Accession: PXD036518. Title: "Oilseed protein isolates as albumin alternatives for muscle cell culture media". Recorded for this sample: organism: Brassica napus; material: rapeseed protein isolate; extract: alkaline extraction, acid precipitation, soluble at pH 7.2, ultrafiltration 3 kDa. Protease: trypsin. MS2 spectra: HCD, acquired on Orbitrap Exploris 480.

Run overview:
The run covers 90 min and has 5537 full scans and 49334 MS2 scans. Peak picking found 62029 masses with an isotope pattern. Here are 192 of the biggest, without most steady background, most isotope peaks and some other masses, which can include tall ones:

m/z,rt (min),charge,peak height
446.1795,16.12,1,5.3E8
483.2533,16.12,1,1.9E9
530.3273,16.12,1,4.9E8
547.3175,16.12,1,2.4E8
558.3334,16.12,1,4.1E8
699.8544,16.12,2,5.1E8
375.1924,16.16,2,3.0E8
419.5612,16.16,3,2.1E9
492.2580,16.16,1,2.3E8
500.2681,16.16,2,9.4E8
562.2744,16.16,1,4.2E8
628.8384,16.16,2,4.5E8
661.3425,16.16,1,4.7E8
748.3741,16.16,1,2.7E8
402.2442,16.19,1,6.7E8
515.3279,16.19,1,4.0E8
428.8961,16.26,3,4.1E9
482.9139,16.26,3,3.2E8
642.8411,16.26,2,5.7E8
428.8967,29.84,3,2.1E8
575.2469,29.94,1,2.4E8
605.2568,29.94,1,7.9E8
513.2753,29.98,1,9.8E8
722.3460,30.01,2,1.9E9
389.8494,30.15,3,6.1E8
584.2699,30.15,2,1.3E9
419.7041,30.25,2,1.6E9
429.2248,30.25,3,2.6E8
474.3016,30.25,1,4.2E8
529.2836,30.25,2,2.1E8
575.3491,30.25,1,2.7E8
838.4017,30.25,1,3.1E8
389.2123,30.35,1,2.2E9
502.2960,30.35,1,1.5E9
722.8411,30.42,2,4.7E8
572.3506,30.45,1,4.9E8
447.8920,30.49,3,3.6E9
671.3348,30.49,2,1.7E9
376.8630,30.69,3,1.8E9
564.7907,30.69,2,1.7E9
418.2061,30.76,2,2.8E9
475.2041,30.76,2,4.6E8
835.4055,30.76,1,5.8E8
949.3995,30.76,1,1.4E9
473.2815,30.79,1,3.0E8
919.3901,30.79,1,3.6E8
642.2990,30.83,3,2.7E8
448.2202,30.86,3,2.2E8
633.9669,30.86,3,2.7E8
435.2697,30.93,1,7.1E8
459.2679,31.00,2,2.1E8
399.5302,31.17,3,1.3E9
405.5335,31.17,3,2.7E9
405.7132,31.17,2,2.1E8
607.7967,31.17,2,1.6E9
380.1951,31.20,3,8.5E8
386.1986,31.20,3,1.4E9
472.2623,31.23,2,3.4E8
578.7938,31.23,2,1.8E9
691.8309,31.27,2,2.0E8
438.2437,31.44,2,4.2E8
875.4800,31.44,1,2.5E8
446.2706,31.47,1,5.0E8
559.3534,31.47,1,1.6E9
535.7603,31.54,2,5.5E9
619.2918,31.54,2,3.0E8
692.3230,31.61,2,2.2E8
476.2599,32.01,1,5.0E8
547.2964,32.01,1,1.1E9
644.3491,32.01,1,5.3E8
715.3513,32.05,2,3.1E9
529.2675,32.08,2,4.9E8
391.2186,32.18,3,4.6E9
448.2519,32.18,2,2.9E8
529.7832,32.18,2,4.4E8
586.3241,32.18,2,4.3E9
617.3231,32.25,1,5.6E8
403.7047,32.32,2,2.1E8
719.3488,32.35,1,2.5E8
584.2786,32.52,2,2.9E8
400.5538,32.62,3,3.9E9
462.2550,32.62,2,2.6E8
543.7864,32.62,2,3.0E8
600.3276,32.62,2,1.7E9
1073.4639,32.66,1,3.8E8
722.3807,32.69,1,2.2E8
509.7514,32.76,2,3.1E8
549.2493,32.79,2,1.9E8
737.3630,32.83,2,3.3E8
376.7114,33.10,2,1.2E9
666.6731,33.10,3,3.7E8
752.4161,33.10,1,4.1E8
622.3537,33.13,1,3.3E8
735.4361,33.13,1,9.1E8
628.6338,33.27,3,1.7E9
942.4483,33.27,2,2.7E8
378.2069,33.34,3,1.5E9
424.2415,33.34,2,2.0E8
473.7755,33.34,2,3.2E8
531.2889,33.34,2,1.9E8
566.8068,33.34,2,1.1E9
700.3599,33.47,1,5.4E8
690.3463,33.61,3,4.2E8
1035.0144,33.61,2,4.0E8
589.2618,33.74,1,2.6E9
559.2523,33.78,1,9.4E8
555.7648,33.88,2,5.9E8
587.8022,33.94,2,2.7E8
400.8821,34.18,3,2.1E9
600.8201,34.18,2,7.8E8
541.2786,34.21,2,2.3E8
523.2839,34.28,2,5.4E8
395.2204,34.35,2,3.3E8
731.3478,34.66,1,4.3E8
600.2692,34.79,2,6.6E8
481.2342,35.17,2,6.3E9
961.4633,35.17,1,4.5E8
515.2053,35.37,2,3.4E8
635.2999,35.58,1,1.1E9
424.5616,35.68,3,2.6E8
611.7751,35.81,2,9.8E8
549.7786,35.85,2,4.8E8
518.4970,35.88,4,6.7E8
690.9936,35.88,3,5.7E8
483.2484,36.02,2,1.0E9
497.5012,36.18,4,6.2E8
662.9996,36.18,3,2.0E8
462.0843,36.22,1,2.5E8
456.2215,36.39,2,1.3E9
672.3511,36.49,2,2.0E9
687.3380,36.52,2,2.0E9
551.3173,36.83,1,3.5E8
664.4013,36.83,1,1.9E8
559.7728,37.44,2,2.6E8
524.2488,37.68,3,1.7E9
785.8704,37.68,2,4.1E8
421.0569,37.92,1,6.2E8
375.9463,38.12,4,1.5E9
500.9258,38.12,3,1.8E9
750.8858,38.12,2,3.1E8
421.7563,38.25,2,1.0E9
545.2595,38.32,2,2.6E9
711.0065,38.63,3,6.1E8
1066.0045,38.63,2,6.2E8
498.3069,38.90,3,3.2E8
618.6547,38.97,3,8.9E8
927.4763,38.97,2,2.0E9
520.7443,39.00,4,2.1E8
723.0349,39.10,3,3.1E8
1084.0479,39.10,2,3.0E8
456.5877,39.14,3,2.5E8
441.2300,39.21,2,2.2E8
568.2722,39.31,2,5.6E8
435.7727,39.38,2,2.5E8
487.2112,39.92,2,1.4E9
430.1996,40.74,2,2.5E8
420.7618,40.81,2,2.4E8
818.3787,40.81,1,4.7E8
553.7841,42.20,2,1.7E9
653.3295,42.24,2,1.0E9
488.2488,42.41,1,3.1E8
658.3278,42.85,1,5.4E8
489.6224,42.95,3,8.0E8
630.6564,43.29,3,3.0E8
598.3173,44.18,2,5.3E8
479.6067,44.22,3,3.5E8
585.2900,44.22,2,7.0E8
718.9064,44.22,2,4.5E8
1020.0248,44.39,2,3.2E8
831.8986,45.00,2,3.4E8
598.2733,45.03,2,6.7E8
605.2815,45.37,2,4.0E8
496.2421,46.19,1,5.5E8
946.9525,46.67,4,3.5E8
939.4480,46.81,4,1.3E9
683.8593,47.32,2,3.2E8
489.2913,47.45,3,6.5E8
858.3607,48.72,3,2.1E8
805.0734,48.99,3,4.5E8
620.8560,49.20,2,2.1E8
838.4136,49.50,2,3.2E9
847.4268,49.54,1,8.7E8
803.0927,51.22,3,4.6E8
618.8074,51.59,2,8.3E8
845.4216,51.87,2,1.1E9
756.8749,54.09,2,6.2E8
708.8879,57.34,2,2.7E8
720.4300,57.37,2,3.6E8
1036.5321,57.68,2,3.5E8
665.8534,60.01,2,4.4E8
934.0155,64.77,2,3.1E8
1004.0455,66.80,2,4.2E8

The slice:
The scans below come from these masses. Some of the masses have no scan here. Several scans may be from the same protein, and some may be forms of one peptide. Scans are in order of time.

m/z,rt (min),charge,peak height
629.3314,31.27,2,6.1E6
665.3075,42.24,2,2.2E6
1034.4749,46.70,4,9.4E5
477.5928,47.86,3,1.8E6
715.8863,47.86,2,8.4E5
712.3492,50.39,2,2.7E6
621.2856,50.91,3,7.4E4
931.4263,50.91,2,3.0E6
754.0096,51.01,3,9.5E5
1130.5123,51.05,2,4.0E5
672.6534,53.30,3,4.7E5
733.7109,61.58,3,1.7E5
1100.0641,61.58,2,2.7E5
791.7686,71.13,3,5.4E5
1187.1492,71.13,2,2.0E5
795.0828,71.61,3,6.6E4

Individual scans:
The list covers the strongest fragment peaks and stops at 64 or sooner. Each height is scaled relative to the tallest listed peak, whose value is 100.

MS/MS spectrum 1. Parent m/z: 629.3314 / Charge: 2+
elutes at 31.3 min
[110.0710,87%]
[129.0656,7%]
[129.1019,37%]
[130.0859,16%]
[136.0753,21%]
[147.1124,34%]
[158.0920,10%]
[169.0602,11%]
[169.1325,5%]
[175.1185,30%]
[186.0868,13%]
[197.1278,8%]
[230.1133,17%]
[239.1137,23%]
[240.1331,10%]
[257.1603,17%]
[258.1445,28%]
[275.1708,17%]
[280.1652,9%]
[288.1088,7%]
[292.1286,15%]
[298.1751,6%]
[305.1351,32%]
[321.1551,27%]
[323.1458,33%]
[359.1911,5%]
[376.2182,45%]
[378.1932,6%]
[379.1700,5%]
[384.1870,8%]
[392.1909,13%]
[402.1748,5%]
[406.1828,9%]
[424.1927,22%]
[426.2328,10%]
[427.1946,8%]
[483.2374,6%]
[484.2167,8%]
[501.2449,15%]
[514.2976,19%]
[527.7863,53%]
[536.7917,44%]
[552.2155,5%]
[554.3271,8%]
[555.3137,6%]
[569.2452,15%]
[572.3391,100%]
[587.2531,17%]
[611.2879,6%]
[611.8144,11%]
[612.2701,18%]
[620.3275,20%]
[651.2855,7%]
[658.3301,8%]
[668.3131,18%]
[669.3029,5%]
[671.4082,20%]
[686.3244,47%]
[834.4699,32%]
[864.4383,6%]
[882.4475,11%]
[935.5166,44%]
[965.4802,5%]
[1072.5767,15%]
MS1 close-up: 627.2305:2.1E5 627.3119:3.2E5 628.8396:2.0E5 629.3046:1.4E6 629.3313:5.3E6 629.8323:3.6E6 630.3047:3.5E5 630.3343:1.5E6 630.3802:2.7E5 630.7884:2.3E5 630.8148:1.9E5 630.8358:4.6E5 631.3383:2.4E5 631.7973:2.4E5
Annotated peaks: 147.11 is y1 | 275.17 is y2 | 376.22 is y3 | 572.34 is y5 | 671.41 is y6 | 834.47 is y7 | 935.52 is y8 | 1072.58 is y9 | 536.79 is y9++ | 186.09 is b2 | 323.15 is b3 | 424.19 is b4 | 587.25 is b5 | 686.32 is b6 | 392.19 is b7++ | 882.45 is b8 | 129.10 is y1-H2O | 130.09 is y1-NH3 | 257.16 is y2-H2O | 258.14 is y2-NH3 | 359.19 is y3-NH3 | 554.33 is y5-H2O | 555.31 is y5-NH3 | 527.79 is y9-H2O++ | 169.06 is b2-NH3 | 305.14 is b3-H2O | 406.18 is b4-H2O | 569.25 is b5-H2O | 668.31 is b6-H2O | 669.30 is b6-NH3 | 864.44 is b8-H2O | 965.48 is b9-H2O | 158.09 is a2 | 658.33 is a6 | 620.33 is prec-H2O++ | 169.13 is int(VP-CO) | 197.13 is int(VP) | 230.11 is int(TQ) | 239.11 is int(HT) | 280.17 is int(PVT-H2O) | 298.18 is int(PVT) | 402.17 is int(HTY) | 426.23 is int(PVTQ) | 501.24 is int(HTYV) | 110.07 is imm. H | 136.08 is imm. Y
Candidates, best first:
  GQHTYVPVTQK - 0.99

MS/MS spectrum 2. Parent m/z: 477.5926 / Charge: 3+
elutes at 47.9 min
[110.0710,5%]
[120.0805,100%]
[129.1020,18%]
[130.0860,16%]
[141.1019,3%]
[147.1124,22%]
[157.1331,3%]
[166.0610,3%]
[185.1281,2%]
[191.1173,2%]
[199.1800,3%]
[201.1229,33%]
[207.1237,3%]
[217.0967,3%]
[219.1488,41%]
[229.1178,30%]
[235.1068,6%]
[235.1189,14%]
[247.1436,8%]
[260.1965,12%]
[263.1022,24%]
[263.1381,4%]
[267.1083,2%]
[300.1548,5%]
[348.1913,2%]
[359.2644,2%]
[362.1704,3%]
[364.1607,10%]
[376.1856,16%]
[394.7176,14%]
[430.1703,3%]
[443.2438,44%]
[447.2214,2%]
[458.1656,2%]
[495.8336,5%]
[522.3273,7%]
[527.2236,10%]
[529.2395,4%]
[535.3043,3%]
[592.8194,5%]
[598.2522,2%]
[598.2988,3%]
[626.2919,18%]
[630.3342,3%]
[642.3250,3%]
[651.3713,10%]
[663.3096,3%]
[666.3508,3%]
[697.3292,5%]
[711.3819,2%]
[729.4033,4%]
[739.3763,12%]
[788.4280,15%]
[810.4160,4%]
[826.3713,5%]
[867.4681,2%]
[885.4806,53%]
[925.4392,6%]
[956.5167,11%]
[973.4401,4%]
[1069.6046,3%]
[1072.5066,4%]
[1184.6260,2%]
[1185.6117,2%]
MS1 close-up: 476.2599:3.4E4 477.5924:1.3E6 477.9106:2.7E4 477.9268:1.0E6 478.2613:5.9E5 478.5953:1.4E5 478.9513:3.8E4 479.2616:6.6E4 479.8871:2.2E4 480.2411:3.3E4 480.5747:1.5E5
Annotated peaks: 147.11 is y1 | 260.20 is y2 | 359.26 is y3 | 522.33 is y4 | 651.37 is y5 | 788.43 is y6 | 394.72 is y6++ | 885.48 is y7 | 443.24 is y7++ | 956.52 is y8 | 1069.60 is y9 | 535.30 is y9++ | 1184.63 is y10 | 592.82 is y10++ | 666.35 is y11++ | 247.14 is b2 | 362.17 is b3 | 1072.51 is b9 | 129.10 is y1-H2O | 130.09 is y1-NH3 | 867.47 is y7-H2O | 219.15 is a2 | 157.13 is int(LA-CO) | 185.13 is int(LA) | 201.12 is int(DL-CO) | 207.12 is int(PH-CO) | 229.12 is int(DL) | 235.11 is int(FD-CO) | 235.12 is int(PH) | 263.10 is int(FD) | 263.14 is int(YV) | 267.11 is int(HE) | 300.15 is int(DLA) | 364.16 is int(PHE) | 376.19 is int(FDL) | 430.17 is int(HEY) | 447.22 is int(FDLA) | 527.22 is int(PHEY) | 529.24 is int(HEYV) | 626.29 is int(PHEYV) | 739.38 is int(PHEYVL) | 110.07 is imm. H | 120.08 is imm. F
Candidates, best first:
  VFDLAPHEYVLK - 0.99

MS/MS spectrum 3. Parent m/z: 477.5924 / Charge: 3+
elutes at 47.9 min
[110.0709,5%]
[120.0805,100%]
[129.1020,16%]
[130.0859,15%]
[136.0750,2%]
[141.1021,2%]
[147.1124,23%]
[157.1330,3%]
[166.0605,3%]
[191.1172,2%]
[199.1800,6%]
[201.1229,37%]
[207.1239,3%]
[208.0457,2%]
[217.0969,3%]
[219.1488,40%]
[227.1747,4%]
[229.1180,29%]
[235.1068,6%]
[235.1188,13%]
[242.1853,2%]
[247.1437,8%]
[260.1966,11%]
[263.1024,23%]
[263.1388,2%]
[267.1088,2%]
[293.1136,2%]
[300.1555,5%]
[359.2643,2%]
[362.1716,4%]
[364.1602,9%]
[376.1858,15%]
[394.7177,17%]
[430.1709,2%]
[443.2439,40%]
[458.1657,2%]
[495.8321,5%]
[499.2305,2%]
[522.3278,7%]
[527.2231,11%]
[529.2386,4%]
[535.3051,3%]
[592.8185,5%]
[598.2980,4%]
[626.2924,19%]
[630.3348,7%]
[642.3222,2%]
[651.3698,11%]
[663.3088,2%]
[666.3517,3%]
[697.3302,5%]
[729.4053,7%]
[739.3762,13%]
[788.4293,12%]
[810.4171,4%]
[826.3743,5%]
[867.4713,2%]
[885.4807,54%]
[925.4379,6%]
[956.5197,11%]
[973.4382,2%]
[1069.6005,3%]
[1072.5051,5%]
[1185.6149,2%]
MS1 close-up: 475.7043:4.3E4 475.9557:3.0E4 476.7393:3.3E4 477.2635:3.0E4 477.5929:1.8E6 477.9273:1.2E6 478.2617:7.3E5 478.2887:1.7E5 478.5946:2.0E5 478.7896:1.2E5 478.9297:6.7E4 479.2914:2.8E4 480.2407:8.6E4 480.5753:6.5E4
The same precursor as scan 2 and at about the same time. Shared peaks include scan 2's y6++, y7, y7++, y8, y9, y9++, y10++ and y11++.
Annotated peaks: 147.11 is y1 | 260.20 is y2 | 359.26 is y3 | 522.33 is y4 | 651.37 is y5 | 788.43 is y6 | 394.72 is y6++ | 885.48 is y7 | 443.24 is y7++ | 956.52 is y8 | 1069.60 is y9 | 535.31 is y9++ | 592.82 is y10++ | 666.35 is y11++ | 247.14 is b2 | 362.17 is b3 | 1072.51 is b9 | 129.10 is y1-H2O | 130.09 is y1-NH3 | 242.19 is y2-H2O | 867.47 is y7-H2O | 219.15 is a2 | 201.12 is int(DL-CO) | 207.12 is int(PH-CO) | 229.12 is int(DL) | 235.11 is int(FD-CO) | 235.12 is int(PH) | 263.10 is int(FD) | 263.14 is int(YV) | 267.11 is int(HE) | 293.11 is int(EY) | 300.16 is int(DLA) | 364.16 is int(PHE) | 376.19 is int(FDL) | 430.17 is int(HEY) | 527.22 is int(PHEY) | 529.24 is int(HEYV) | 626.29 is int(PHEYV) | 739.38 is int(PHEYVL) | 110.07 is imm. H | 120.08 is imm. F | 136.08 is imm. Y
Candidates, best first:
  VFDLAPHEYVLK - 0.99

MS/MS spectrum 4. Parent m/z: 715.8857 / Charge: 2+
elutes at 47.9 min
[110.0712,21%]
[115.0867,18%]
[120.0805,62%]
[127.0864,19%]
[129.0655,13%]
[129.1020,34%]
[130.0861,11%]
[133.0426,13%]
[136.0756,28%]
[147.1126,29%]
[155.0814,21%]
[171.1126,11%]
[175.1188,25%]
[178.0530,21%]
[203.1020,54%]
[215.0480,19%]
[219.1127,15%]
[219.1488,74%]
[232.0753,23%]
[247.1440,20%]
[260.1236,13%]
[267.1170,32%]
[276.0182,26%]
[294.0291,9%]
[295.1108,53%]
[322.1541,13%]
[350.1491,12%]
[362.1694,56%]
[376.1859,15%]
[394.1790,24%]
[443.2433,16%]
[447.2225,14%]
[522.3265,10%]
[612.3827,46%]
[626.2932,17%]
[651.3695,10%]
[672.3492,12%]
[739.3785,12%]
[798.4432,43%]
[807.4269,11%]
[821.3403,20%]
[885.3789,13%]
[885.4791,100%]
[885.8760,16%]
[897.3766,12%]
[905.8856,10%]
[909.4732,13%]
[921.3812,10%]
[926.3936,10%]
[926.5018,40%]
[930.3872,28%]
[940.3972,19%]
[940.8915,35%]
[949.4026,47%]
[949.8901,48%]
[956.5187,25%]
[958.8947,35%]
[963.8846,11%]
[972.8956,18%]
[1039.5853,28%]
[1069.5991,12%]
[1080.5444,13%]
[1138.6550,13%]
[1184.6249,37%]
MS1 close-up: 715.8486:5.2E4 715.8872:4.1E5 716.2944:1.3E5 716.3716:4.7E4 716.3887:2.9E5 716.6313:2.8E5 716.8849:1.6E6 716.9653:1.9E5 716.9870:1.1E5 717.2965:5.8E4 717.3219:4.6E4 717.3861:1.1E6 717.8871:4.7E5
The same neutral mass as scan 2, at another charge and at about the same time. Shared peaks include scan 2's y1, y4, y5, y7, y7++, y8, y9 and y10.
Annotated peaks: 147.11 is y1 | 522.33 is y4 | 651.37 is y5 | 885.48 is y7 | 443.24 is y7++ | 956.52 is y8 | 1069.60 is y9 | 1184.62 is y10 | 247.14 is b2 | 362.17 is b3 | 129.10 is y1-H2O | 130.09 is y1-NH3 | 219.15 is a2 | 376.19 is int(FDL) | 447.22 is int(FDLA) | 626.29 is int(PHEYV) | 739.38 is int(PHEYVL) | 110.07 is imm. H | 120.08 is imm. F | 136.08 is imm. Y
Candidates, best first:
  VFDLAPHEYVLK - 0.99

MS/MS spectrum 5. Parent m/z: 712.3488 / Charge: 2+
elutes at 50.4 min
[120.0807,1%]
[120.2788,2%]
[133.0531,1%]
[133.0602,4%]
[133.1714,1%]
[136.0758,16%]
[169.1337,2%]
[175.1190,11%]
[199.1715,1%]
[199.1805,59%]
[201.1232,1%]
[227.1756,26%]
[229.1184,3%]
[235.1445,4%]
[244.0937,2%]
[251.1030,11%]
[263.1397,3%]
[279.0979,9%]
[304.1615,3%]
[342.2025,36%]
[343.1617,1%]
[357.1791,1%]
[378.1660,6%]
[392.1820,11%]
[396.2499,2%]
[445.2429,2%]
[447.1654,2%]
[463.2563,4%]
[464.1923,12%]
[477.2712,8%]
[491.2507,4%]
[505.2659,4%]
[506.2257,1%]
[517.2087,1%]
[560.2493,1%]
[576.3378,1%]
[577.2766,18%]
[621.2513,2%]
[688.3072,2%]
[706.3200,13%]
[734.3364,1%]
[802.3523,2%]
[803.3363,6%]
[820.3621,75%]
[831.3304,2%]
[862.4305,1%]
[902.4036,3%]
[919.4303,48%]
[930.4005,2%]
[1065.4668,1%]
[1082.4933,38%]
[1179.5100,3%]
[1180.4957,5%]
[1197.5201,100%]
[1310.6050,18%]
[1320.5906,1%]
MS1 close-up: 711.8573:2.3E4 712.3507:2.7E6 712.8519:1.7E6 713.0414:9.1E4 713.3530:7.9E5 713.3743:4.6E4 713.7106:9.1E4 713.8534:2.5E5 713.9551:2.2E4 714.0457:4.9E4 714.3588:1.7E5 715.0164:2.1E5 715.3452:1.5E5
Annotated peaks: 175.12 is y1 | 304.16 is y2 | 464.19 is y3 | 577.28 is y4 | 706.32 is y5 | 820.36 is y6 | 919.43 is y7 | 1082.49 is y8 | 1197.52 is y9 | 1310.61 is y10 | 227.18 is b2 | 342.20 is b3 | 505.27 is b4 | 447.17 is y3-NH3 | 560.25 is y4-NH3 | 688.31 is y5-H2O | 802.35 is y6-H2O | 803.34 is y6-NH3 | 902.40 is y7-NH3 | 1065.47 is y8-NH3 | 1179.51 is y9-H2O | 1180.50 is y9-NH3 | 199.18 is a2 | 477.27 is a4 | 201.12 is int(LD-CO) | 229.12 is int(LD) | 235.14 is int(YV-CO) | 244.09 is int(NE) | 251.10 is int(DY-CO) | 263.14 is int(YV) | 279.10 is int(DY) | 343.16 is int(VNE) | 357.18 is int(NEL) | 378.17 is int(DYV) | 392.18 is int(LDY) | 491.25 is int(LDYV) | 506.23 is int(YVNE) | 517.21 is int(NELC[+57.0215]) | 136.08 is imm. Y
Candidates, best first:
  ILDYVNELC[+57.0215]ER - 0.99

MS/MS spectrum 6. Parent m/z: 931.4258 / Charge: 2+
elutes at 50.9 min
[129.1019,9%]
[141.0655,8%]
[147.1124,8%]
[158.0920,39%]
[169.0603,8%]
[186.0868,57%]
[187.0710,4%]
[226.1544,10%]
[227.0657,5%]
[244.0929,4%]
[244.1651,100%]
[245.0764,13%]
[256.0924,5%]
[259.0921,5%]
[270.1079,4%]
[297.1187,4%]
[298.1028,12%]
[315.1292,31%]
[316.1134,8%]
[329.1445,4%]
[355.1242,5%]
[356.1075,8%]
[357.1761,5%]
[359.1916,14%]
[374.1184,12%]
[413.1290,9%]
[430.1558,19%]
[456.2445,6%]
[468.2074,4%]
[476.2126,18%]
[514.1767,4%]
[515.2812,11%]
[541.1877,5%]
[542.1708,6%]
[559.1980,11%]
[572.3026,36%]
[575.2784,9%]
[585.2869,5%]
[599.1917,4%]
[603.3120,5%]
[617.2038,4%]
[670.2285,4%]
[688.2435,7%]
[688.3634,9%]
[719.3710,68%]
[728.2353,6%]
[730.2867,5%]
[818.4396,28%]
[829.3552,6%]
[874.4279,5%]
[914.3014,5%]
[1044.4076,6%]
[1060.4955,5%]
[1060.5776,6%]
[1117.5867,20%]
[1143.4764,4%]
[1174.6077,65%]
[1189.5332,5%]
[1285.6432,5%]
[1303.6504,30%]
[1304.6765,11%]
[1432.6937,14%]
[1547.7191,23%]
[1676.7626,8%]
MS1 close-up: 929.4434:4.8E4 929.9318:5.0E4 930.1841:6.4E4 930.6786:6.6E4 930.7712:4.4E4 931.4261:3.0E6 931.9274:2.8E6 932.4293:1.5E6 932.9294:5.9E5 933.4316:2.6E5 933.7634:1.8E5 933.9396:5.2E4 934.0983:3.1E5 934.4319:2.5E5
Annotated peaks: 147.11 is y1 | 244.17 is y2 | 359.19 is y3 | 515.28 is y5 | 572.30 is y6 | 719.37 is y7 | 818.44 is y8 | 1117.59 is y11 | 1174.61 is y12 | 1303.65 is y13 | 1432.69 is y14 | 1547.72 is y15 | 1676.76 is y16 | 186.09 is b2 | 315.13 is b3 | 430.16 is b4 | 559.20 is b5 | 688.24 is b6 | 1044.41 is b10 | 1143.48 is b11 | 129.10 is y1-H2O | 226.15 is y2-H2O | 1285.64 is y13-H2O | 169.06 is b2-NH3 | 297.12 is b3-H2O | 298.10 is b3-NH3 | 413.13 is b4-NH3 | 541.19 is b5-H2O | 542.17 is b5-NH3 | 670.23 is b6-H2O | 728.24 is b7-NH3 | 914.30 is b9-NH3 | 158.09 is a2 | 187.07 is int(EG) | 227.07 is int(ED-H2O) | 244.09 is int(EGG) | 245.08 is int(ED) | 259.09 is int(EE) | 316.11 is int(AED) | 329.14 is int(GGVD) | 356.11 is int(EDE-H2O) | 357.18 is int(GGEL) | 374.12 is int(EDE)
Candidates, best first:
  NAEDEEGGELVFGGVDPK - 0.99

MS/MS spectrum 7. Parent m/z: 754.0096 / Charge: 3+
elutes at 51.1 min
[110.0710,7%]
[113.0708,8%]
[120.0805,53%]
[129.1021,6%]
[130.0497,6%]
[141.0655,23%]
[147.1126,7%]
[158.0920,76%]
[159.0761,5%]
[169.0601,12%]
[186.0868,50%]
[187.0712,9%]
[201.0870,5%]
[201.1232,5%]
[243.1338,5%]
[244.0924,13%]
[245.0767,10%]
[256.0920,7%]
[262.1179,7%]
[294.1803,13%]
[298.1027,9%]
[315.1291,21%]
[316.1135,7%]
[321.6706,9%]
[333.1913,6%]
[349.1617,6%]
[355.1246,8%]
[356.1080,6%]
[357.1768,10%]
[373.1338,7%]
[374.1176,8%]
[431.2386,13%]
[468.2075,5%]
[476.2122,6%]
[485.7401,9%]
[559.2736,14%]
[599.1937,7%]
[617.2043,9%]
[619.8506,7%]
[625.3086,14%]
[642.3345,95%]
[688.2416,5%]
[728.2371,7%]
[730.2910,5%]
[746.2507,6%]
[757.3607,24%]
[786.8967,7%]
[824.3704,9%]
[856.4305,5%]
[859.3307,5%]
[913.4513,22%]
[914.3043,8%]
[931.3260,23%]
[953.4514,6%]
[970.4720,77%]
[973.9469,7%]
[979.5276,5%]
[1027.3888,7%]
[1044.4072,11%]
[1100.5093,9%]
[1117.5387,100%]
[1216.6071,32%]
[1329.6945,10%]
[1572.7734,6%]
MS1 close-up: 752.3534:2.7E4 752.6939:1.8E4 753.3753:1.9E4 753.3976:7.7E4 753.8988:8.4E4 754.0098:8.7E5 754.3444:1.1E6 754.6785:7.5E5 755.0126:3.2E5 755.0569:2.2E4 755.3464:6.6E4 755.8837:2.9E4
Annotated peaks: 147.11 is y1 | 294.18 is y2 | 431.24 is y3 | 642.33 is y5 | 321.67 is y5++ | 757.36 is y6 | 856.43 is y7 | 913.45 is y8 | 970.47 is y9 | 485.74 is y9++ | 1117.54 is y10 | 559.27 is y10++ | 1216.61 is y11 | 1329.69 is y12 | 1572.77 is y15 | 786.90 is y15++ | 186.09 is b2 | 315.13 is b3 | 688.24 is b6 | 931.33 is b9 | 1044.41 is b10 | 129.10 is y1-H2O | 625.31 is y5-NH3 | 953.45 is y9-NH3 | 1100.51 is y10-NH3 | 169.06 is b2-NH3 | 298.10 is b3-NH3 | 728.24 is b7-NH3 | 914.30 is b9-NH3 | 1027.39 is b10-NH3 | 158.09 is a2 | 159.08 is int(EG-CO) | 187.07 is int(EG) | 201.09 is int(AE) | 243.13 is int(EL) | 244.09 is int(EGG) | 245.08 is int(ED) | 262.12 is int(FGG) | 316.11 is int(AED) | 349.16 is int(PNH) | 356.11 is int(EDE-H2O) | 357.18 is int(GGEL) | 373.13 is int(EEGG) | 374.12 is int(EDE) | 110.07 is imm. H | 120.08 is imm. F
Candidates, best first:
  NAEDEEGGELVFGGVDPNHFK - 0.99

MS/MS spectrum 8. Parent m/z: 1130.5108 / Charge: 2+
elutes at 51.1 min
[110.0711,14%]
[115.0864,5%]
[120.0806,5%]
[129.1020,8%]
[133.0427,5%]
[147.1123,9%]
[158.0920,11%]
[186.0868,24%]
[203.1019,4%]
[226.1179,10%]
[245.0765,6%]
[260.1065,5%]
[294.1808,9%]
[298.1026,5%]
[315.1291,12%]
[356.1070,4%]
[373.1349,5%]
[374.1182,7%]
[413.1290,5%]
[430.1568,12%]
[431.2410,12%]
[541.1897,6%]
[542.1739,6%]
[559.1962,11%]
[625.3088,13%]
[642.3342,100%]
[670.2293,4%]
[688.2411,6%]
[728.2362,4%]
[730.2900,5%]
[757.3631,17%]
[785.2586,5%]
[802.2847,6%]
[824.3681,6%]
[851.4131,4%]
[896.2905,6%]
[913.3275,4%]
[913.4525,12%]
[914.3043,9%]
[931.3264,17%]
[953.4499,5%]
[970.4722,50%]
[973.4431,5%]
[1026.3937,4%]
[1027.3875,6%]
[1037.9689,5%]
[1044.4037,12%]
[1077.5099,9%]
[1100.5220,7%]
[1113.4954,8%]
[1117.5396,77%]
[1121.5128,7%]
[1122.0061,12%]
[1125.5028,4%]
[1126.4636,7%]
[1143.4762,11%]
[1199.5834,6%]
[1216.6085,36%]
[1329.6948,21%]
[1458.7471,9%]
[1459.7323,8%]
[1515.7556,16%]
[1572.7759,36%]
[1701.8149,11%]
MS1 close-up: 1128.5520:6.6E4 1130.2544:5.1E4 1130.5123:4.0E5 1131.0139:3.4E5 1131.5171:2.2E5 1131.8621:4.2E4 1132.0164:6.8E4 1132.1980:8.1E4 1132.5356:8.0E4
Same neutral mass as scan 7, in a different charge state and at about the same time. The peaks in common include that scan's y5, y6, y8, y9, y10, y11, y12 and y15.
Annotated peaks: 147.11 is y1 | 294.18 is y2 | 431.24 is y3 | 642.33 is y5 | 757.36 is y6 | 913.45 is y8 | 970.47 is y9 | 1117.54 is y10 | 1216.61 is y11 | 1329.69 is y12 | 1458.75 is y13 | 1515.76 is y14 | 1572.78 is y15 | 1701.81 is y16 | 851.41 is y16++ | 973.44 is y18++ | 1037.97 is y19++ | 186.09 is b2 | 315.13 is b3 | 430.16 is b4 | 559.20 is b5 | 688.24 is b6 | 802.28 is b8 | 931.33 is b9 | 1044.40 is b10 | 1143.48 is b11 | 129.10 is y1-H2O | 625.31 is y5-NH3 | 953.45 is y9-NH3 | 1100.52 is y10-NH3 | 1199.58 is y11-NH3 | 298.10 is b3-NH3 | 413.13 is b4-NH3 | 541.19 is b5-H2O | 542.17 is b5-NH3 | 670.23 is b6-H2O | 728.24 is b7-NH3 | 785.26 is b8-NH3 | 914.30 is b9-NH3 | 1026.39 is b10-H2O | 1027.39 is b10-NH3 | 158.09 is a2 | 1121.51 is prec-H2O++ | 245.08 is int(ED) | 356.11 is int(EDE-H2O) | 373.13 is int(EEGG) | 374.12 is int(EDE) | 110.07 is imm. H | 120.08 is imm. F | 1122.01 is prec-H2O++ isotope
Candidates, best first:
  NAEDEEGGELVFGGVDPNHFK - 0.99

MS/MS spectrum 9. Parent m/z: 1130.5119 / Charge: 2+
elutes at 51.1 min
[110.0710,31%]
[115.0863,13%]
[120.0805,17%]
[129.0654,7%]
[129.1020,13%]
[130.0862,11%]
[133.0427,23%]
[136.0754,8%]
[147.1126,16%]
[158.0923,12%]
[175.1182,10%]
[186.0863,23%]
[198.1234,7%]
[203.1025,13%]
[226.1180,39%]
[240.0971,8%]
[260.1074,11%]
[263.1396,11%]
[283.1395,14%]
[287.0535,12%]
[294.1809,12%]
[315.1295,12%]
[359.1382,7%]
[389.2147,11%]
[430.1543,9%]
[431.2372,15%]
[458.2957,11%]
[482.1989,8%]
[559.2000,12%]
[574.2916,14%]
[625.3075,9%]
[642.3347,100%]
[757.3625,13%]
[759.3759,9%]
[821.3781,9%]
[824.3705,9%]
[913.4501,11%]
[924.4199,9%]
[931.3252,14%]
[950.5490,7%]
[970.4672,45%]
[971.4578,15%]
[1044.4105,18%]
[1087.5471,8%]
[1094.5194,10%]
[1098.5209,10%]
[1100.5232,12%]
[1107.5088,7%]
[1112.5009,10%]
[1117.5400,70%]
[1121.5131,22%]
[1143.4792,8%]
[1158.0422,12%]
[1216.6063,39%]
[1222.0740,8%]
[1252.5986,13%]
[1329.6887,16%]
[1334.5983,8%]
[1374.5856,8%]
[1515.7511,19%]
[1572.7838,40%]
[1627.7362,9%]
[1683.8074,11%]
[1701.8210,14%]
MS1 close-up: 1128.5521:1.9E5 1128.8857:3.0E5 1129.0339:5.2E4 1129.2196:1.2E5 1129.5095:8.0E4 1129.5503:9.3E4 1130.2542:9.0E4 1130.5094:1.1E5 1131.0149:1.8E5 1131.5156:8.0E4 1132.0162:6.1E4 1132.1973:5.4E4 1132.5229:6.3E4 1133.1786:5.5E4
Same precursor as scan 8 and at about the same time. Recurring here: scan 8's y8, y9, y10, y11, y12, y14, y15 and y16.
Annotated peaks: 147.11 is y1 | 294.18 is y2 | 431.24 is y3 | 642.33 is y5 | 757.36 is y6 | 913.45 is y8 | 970.47 is y9 | 1117.54 is y10 | 1216.61 is y11 | 1329.69 is y12 | 1515.75 is y14 | 1572.78 is y15 | 1701.82 is y16 | 186.09 is b2 | 315.13 is b3 | 430.15 is b4 | 559.20 is b5 | 931.33 is b9 | 1044.41 is b10 | 1143.48 is b11 | 129.10 is y1-H2O | 130.09 is y1-NH3 | 625.31 is y5-NH3 | 1100.52 is y10-NH3 | 1683.81 is y16-H2O | 158.09 is a2 | 1121.51 is prec-H2O++ | 110.07 is imm. H | 120.08 is imm. F
Candidates, best first:
  NAEDEEGGELVFGGVDPNHFK - 0.99

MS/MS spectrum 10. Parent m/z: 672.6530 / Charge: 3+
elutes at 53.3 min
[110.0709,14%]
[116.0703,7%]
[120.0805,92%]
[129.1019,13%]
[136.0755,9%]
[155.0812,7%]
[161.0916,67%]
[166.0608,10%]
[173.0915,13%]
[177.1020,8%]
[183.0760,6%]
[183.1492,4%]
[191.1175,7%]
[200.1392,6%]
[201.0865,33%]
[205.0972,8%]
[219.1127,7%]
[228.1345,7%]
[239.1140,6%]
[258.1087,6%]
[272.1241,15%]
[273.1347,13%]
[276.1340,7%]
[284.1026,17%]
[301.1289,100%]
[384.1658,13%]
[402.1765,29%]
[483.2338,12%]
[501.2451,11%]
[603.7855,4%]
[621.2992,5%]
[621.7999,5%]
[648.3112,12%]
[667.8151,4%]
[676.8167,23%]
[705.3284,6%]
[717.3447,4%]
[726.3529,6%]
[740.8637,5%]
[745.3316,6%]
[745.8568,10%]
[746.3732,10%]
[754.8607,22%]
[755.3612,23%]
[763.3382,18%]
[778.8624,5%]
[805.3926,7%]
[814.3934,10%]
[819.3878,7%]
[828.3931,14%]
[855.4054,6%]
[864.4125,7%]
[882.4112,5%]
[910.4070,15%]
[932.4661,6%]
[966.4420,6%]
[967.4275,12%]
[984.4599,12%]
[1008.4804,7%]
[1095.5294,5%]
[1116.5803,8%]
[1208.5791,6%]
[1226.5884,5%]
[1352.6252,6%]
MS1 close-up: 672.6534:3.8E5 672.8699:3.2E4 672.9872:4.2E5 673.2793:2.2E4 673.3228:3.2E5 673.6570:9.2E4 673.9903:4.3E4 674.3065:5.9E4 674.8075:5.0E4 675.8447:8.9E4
Annotated peaks: 161.09 is y2 | 301.13 is b2 | 402.18 is b3 | 501.25 is b4 | 648.31 is b5 | 763.34 is b6 | 910.41 is b7 | 967.43 is b8 | 1095.53 is b9 | 1352.63 is b11 | 676.82 is b11++ | 726.35 is b12++ | 754.86 is b13++ | 828.39 is b14++ | 272.12 is y3-H2O | 384.17 is b3-H2O | 483.23 is b4-H2O | 745.33 is b6-H2O | 603.79 is b10-H2O++ | 667.82 is b11-H2O++ | 717.34 is b12-H2O++ | 745.86 is b13-H2O++ | 819.39 is b14-H2O++ | 855.41 is b15-NH3++ | 273.13 is a2 | 882.41 is a7 | 1008.48 is prec++ | 173.09 is int(AE-CO) | 177.10 is int(FG-CO) | 183.08 is int(AE-H2O) | 191.12 is int(FA-CO) | 200.14 is int(QV-CO) | 201.09 is int(AE) | 205.10 is int(FG) | 219.11 is int(FA) | 228.13 is int(QV) | 239.11 is int(HT) | 258.11 is int(EQ) | 276.13 is int(GFA) | 110.07 is imm. H | 120.08 is imm. F | 136.08 is imm. Y | 755.36 is b13++ isotope
Candidates, best first:
  YHTVFDFGKEQVGFAEAA - 0.99

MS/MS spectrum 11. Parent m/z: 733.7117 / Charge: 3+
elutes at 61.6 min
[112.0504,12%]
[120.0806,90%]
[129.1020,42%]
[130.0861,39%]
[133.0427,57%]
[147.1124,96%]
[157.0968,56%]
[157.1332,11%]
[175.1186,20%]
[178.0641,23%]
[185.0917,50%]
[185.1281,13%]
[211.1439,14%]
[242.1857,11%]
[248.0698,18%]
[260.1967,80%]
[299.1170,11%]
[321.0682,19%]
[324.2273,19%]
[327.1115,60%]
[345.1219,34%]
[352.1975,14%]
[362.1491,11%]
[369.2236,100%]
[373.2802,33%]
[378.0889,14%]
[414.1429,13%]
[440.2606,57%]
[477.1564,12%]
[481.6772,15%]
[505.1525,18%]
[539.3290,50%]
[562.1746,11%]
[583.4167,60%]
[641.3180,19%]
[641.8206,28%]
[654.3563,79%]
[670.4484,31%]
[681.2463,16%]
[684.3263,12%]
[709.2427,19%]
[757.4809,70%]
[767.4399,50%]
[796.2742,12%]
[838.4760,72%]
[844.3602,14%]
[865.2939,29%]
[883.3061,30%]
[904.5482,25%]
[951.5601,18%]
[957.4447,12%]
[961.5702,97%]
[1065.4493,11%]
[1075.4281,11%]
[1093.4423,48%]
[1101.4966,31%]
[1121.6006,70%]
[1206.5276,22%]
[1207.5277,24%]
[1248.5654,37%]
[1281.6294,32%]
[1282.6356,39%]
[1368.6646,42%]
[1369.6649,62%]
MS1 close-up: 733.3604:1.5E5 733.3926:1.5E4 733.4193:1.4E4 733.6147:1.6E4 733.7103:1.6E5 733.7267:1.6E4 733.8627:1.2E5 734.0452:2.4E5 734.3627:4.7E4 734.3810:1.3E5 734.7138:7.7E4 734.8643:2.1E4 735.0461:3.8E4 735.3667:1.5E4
Annotated peaks: 175.12 is y1 | 369.22 is y3 | 440.26 is y4 | 539.33 is y5 | 654.36 is y6 | 767.44 is y7 | 838.48 is y8 | 951.56 is y9 | 157.10 is b2 | 684.33 is b8 | 844.36 is b9 | 957.44 is b10 | 1101.50 is b12 | 1248.57 is b13 | 352.20 is y3-NH3 | 129.10 is a2 | 120.08 is imm. F | 133.04 is imm. C(cam)
Candidates, best first:
  VGEGAAAQC[+57.0215]ISGFIALDVAPPR - 0.99

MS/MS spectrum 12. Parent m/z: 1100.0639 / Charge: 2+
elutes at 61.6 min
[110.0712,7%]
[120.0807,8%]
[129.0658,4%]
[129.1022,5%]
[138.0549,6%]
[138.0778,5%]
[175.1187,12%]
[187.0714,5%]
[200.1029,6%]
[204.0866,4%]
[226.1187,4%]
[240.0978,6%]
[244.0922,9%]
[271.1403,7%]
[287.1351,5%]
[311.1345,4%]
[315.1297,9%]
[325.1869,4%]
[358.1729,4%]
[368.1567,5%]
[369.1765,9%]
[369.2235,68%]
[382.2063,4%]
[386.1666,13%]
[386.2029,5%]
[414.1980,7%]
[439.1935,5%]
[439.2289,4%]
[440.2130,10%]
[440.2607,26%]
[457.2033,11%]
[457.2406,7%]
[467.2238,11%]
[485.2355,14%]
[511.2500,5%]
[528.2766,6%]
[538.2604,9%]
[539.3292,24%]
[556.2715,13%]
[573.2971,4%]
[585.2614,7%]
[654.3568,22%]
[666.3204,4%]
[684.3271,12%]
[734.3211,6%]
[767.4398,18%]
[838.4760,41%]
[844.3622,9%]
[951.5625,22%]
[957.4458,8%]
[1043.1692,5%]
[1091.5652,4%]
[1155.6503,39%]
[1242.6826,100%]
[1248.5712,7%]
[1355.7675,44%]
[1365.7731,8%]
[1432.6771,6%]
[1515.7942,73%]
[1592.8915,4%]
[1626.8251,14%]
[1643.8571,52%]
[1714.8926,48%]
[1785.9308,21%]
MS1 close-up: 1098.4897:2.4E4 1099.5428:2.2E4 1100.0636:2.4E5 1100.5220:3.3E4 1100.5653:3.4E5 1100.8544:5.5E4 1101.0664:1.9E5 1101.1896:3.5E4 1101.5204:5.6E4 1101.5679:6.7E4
The same neutral mass as scan 11, in a different charge state and at about the same time. The peaks in common include scan 11's y1, y3, y4, y5, y6, y7, y8 and y9.
Annotated peaks: 175.12 is y1 | 369.22 is y3 | 440.26 is y4 | 539.33 is y5 | 654.36 is y6 | 767.44 is y7 | 838.48 is y8 | 951.56 is y9 | 1155.65 is y11 | 1242.68 is y12 | 1355.77 is y13 | 1515.79 is y14 | 1643.86 is y15 | 1714.89 is y16 | 1785.93 is y17 | 414.20 is b5 | 485.24 is b6 | 556.27 is b7 | 684.33 is b8 | 844.36 is b9 | 957.45 is b10 | 1248.57 is b13 | 1432.68 is b15 | 1626.83 is y15-NH3 | 467.22 is b6-H2O | 538.26 is b7-H2O | 666.32 is b8-H2O | 129.10 is a2 | 386.20 is a5 | 457.24 is a6 | 528.28 is a7 | 129.07 is int(GA) | 187.07 is int(GE) | 200.10 is int(AQ) | 244.09 is int(GEG) | 271.14 is int(AAQ) | 315.13 is int(GEGA) | 120.08 is imm. F
Candidates, best first:
  VGEGAAAQC[+57.0215]ISGFIALDVAPPR - 0.99

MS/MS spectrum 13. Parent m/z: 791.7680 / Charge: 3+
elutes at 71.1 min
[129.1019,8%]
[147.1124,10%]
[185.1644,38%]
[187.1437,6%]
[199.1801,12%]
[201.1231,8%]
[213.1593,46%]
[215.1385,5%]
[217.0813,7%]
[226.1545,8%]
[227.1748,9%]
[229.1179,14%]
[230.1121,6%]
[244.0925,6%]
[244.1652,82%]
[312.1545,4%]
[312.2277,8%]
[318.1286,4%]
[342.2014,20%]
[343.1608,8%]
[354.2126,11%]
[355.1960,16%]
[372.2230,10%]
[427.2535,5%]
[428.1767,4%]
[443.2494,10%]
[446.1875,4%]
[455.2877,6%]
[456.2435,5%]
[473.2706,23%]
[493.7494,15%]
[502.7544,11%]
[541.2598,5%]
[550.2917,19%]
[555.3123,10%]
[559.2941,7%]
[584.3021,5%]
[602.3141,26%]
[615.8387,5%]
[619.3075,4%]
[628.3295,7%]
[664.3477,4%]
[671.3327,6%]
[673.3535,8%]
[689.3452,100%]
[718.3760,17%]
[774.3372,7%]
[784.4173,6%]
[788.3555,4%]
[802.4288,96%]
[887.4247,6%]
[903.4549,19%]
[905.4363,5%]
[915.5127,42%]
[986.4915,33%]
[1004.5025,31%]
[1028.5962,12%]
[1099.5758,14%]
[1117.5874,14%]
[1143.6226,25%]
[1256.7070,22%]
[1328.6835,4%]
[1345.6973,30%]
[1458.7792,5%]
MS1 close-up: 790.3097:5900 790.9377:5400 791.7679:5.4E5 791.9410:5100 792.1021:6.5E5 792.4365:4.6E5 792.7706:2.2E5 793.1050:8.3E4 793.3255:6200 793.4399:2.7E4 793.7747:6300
Annotated peaks: 147.11 is y1 | 244.17 is y2 | 372.22 is y3 | 473.27 is y4 | 602.31 is y5 | 689.35 is y6 | 802.43 is y7 | 915.51 is y8 | 1028.60 is y9 | 1143.62 is y10 | 1256.71 is y11 | 213.16 is b2 | 312.23 is b3 | 427.25 is b4 | 555.31 is b5 | 718.38 is b6 | 903.45 is b8 | 1004.50 is b9 | 1117.59 is b10 | 1345.70 is b12 | 1458.78 is b13 | 129.10 is y1-H2O | 226.15 is y2-H2O | 354.21 is y3-H2O | 355.20 is y3-NH3 | 456.24 is y4-NH3 | 584.30 is y5-H2O | 671.33 is y6-H2O | 784.42 is y7-H2O | 986.49 is b9-H2O | 1099.58 is b10-H2O | 185.16 is a2 | 187.14 is int(TI-CO) | 199.18 is int(IL-CO) | 201.12 is int(LS) | 215.14 is int(TI) | 217.08 is int(SE) | 227.17 is int(IL) | 229.12 is int(LD) | 230.11 is int(QT) | 244.09 is int(DQ) | 318.13 is int(SET) | 342.20 is int(ILD) | 343.16 is int(VDQ) | 443.25 is int(TILD) | 446.19 is int(SETQ) | 455.29 is int(ILDL)
Candidates, best first:
  IVVDQYGQTILDLLLSETQPK - 0.99

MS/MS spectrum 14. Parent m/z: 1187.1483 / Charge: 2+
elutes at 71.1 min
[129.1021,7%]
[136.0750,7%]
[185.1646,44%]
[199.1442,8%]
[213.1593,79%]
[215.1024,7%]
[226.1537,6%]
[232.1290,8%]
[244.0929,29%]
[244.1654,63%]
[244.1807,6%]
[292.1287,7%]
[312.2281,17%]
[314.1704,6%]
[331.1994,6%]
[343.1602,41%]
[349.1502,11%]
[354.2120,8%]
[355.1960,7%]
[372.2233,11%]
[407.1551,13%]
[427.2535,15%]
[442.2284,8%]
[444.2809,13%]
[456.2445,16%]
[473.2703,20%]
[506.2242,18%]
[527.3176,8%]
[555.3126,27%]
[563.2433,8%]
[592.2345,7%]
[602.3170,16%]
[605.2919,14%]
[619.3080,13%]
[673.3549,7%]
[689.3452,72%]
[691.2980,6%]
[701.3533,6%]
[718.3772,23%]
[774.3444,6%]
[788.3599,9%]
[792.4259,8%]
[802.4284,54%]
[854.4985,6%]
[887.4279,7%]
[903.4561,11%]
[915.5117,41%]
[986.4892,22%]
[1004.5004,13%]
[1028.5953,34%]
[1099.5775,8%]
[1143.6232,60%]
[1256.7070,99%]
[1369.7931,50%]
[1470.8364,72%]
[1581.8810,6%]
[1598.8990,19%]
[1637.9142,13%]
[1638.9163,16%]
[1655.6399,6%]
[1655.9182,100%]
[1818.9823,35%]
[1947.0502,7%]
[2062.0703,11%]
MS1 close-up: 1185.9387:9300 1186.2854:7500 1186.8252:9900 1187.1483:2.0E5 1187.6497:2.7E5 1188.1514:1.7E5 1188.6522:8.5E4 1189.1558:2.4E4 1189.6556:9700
The same neutral mass as scan 13, in a different charge state and at about the same time. Shared peaks include scan 13's y4, y5, y6, y7, y8, y9, y10 and y11.
Annotated peaks: 244.17 is y2 | 372.22 is y3 | 473.27 is y4 | 602.32 is y5 | 689.35 is y6 | 802.43 is y7 | 915.51 is y8 | 1028.60 is y9 | 1143.62 is y10 | 1256.71 is y11 | 1369.79 is y12 | 1470.84 is y13 | 1598.90 is y14 | 1655.92 is y15 | 1818.98 is y16 | 1947.05 is y17 | 2062.07 is y18 | 213.16 is b2 | 312.23 is b3 | 427.25 is b4 | 555.31 is b5 | 718.38 is b6 | 903.46 is b8 | 1004.50 is b9 | 129.10 is y1-H2O | 226.15 is y2-H2O | 354.21 is y3-H2O | 355.20 is y3-NH3 | 456.24 is y4-NH3 | 1581.88 is y14-NH3 | 1637.91 is y15-H2O | 701.35 is b6-NH3 | 986.49 is b9-H2O | 1099.58 is b10-H2O | 185.16 is a2 | 527.32 is a5 | 199.14 is int(VV) | 215.10 is int(VD) | 244.09 is int(DQ) | 292.13 is int(QY) | 314.17 is int(VVD) | 343.16 is int(VDQ) | 349.15 is int(QYG) | 407.16 is int(DQY) | 442.23 is int(VVDQ) | 506.22 is int(VDQY) | 136.08 is imm. Y | 1638.92 is y15-H2O isotope
Candidates, best first:
  IVVDQYGQTILDLLLSETQPK - 0.99

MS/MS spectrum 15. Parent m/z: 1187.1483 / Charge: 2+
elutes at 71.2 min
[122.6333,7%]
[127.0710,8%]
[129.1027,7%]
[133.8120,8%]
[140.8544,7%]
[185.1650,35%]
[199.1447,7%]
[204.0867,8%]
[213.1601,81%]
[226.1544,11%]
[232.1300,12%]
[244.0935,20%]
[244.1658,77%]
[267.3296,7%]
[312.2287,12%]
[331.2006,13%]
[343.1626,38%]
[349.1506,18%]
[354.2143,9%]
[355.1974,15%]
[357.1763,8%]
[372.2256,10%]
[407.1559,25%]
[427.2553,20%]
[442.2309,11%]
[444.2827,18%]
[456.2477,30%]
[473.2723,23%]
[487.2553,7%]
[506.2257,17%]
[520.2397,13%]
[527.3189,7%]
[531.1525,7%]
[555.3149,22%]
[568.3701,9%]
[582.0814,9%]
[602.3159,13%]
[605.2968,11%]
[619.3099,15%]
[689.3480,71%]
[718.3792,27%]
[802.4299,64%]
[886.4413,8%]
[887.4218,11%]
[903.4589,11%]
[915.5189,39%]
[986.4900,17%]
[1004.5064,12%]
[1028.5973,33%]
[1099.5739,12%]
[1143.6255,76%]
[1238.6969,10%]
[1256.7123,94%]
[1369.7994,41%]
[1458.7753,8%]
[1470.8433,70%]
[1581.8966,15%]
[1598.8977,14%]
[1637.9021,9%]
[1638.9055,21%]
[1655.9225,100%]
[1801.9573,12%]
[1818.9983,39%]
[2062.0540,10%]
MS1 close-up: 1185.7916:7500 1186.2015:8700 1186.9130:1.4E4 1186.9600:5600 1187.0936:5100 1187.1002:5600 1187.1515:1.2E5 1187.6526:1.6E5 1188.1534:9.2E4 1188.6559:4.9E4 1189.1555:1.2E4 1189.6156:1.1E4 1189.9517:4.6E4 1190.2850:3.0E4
The same precursor as scan 14 and at about the same time. Recurring here: that scan's y9, y10, y11, y12, y13, y14, y15 and y16.
Annotated peaks: 244.17 is y2 | 372.23 is y3 | 473.27 is y4 | 602.32 is y5 | 689.35 is y6 | 802.43 is y7 | 915.52 is y8 | 1028.60 is y9 | 1143.63 is y10 | 1256.71 is y11 | 1369.80 is y12 | 1470.84 is y13 | 1598.90 is y14 | 1655.92 is y15 | 1819.00 is y16 | 213.16 is b2 | 312.23 is b3 | 427.26 is b4 | 555.31 is b5 | 718.38 is b6 | 903.46 is b8 | 1004.51 is b9 | 1458.78 is b13 | 129.10 is y1-H2O | 226.15 is y2-H2O | 354.21 is y3-H2O | 355.20 is y3-NH3 | 456.25 is y4-NH3 | 1238.70 is y11-H2O | 1637.90 is y15-H2O | 1638.91 is y15-NH3 | 1801.96 is y16-NH3 | 986.49 is b9-H2O | 1099.57 is b10-H2O | 185.17 is a2 | 527.32 is a5 | 199.14 is int(VV) | 244.09 is int(DQ) | 343.16 is int(VDQ) | 349.15 is int(QYG) | 407.16 is int(DQY) | 442.23 is int(VVDQ) | 506.23 is int(VDQY)
Candidates, best first:
  IVVDQYGQTILDLLLSETQPK - 0.99

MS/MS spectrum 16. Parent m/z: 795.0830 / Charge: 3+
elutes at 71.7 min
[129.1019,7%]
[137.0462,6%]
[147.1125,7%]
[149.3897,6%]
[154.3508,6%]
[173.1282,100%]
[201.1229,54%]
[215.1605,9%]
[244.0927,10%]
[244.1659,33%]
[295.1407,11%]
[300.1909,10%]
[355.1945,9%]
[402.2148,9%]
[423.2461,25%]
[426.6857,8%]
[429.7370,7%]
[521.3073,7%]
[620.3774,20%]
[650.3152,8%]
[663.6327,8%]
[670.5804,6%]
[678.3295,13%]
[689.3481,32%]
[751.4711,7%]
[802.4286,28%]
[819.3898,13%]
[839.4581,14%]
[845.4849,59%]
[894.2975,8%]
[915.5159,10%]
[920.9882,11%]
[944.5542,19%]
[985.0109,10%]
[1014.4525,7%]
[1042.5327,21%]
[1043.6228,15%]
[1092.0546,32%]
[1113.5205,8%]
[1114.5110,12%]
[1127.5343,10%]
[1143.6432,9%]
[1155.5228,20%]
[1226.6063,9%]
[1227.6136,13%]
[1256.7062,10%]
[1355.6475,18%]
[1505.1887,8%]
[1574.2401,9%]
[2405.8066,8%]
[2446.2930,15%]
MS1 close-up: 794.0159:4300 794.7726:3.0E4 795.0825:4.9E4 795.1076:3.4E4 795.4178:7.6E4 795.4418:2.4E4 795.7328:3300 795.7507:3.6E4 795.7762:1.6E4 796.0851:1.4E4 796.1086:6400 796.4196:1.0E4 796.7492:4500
Annotated peaks: nothing assigned
Candidates, best first: unidentified

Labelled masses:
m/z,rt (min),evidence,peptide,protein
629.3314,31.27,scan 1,GQHTYVPVTQK,a variant or close relative of hypothetical protein (A0A078HBF3)
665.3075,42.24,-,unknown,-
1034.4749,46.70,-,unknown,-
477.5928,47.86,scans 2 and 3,VFDLAPHEYVLK,a variant or close relative of hypothetical protein (A0A078HBF3)
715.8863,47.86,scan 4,VFDLAPHEYVLK,a variant or close relative of hypothetical protein (A0A078HBF3)
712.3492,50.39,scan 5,ILDYVNELC[+57.0215]ER,a variant or close relative of hypothetical protein (A0A078HBF3)
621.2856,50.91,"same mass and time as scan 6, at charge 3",NAEDEEGGELVFGGVDPK,a variant or close relative of hypothetical protein (A0A078HBF3)
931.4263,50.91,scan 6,NAEDEEGGELVFGGVDPK,a variant or close relative of hypothetical protein (A0A078HBF3)
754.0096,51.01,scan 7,NAEDEEGGELVFGGVDPNHFK,a variant or close relative of hypothetical protein (A0A078HBF3)
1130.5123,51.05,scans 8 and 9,NAEDEEGGELVFGGVDPNHFK,a variant or close relative of hypothetical protein (A0A078HBF3)
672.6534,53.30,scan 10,YHTVFDFGKEQVGFAEAA,a variant or close relative of hypothetical protein (A0A078HBF3)
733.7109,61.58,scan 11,VGEGAAAQC[+57.0215]ISGFIALDVAPPR,a variant or close relative of hypothetical protein (A0A078HBF3)
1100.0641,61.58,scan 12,VGEGAAAQC[+57.0215]ISGFIALDVAPPR,a variant or close relative of hypothetical protein (A0A078HBF3)
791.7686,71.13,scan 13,IVVDQYGQTILDLLLSETQPK,a variant or close relative of hypothetical protein (A0A078HBF3)
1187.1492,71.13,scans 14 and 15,IVVDQYGQTILDLLLSETQPK,a variant or close relative of hypothetical protein (A0A078HBF3)
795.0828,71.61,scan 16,unknown,-

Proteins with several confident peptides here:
- Scans 1, 2, 3, 4, 5, 6, 7, 8, 9, 10, 11, 12, 13, 14 and 15: 8 peptides of hypothetical protein (BnaA09g47450D, A0A078HBF3) or of its close relatives.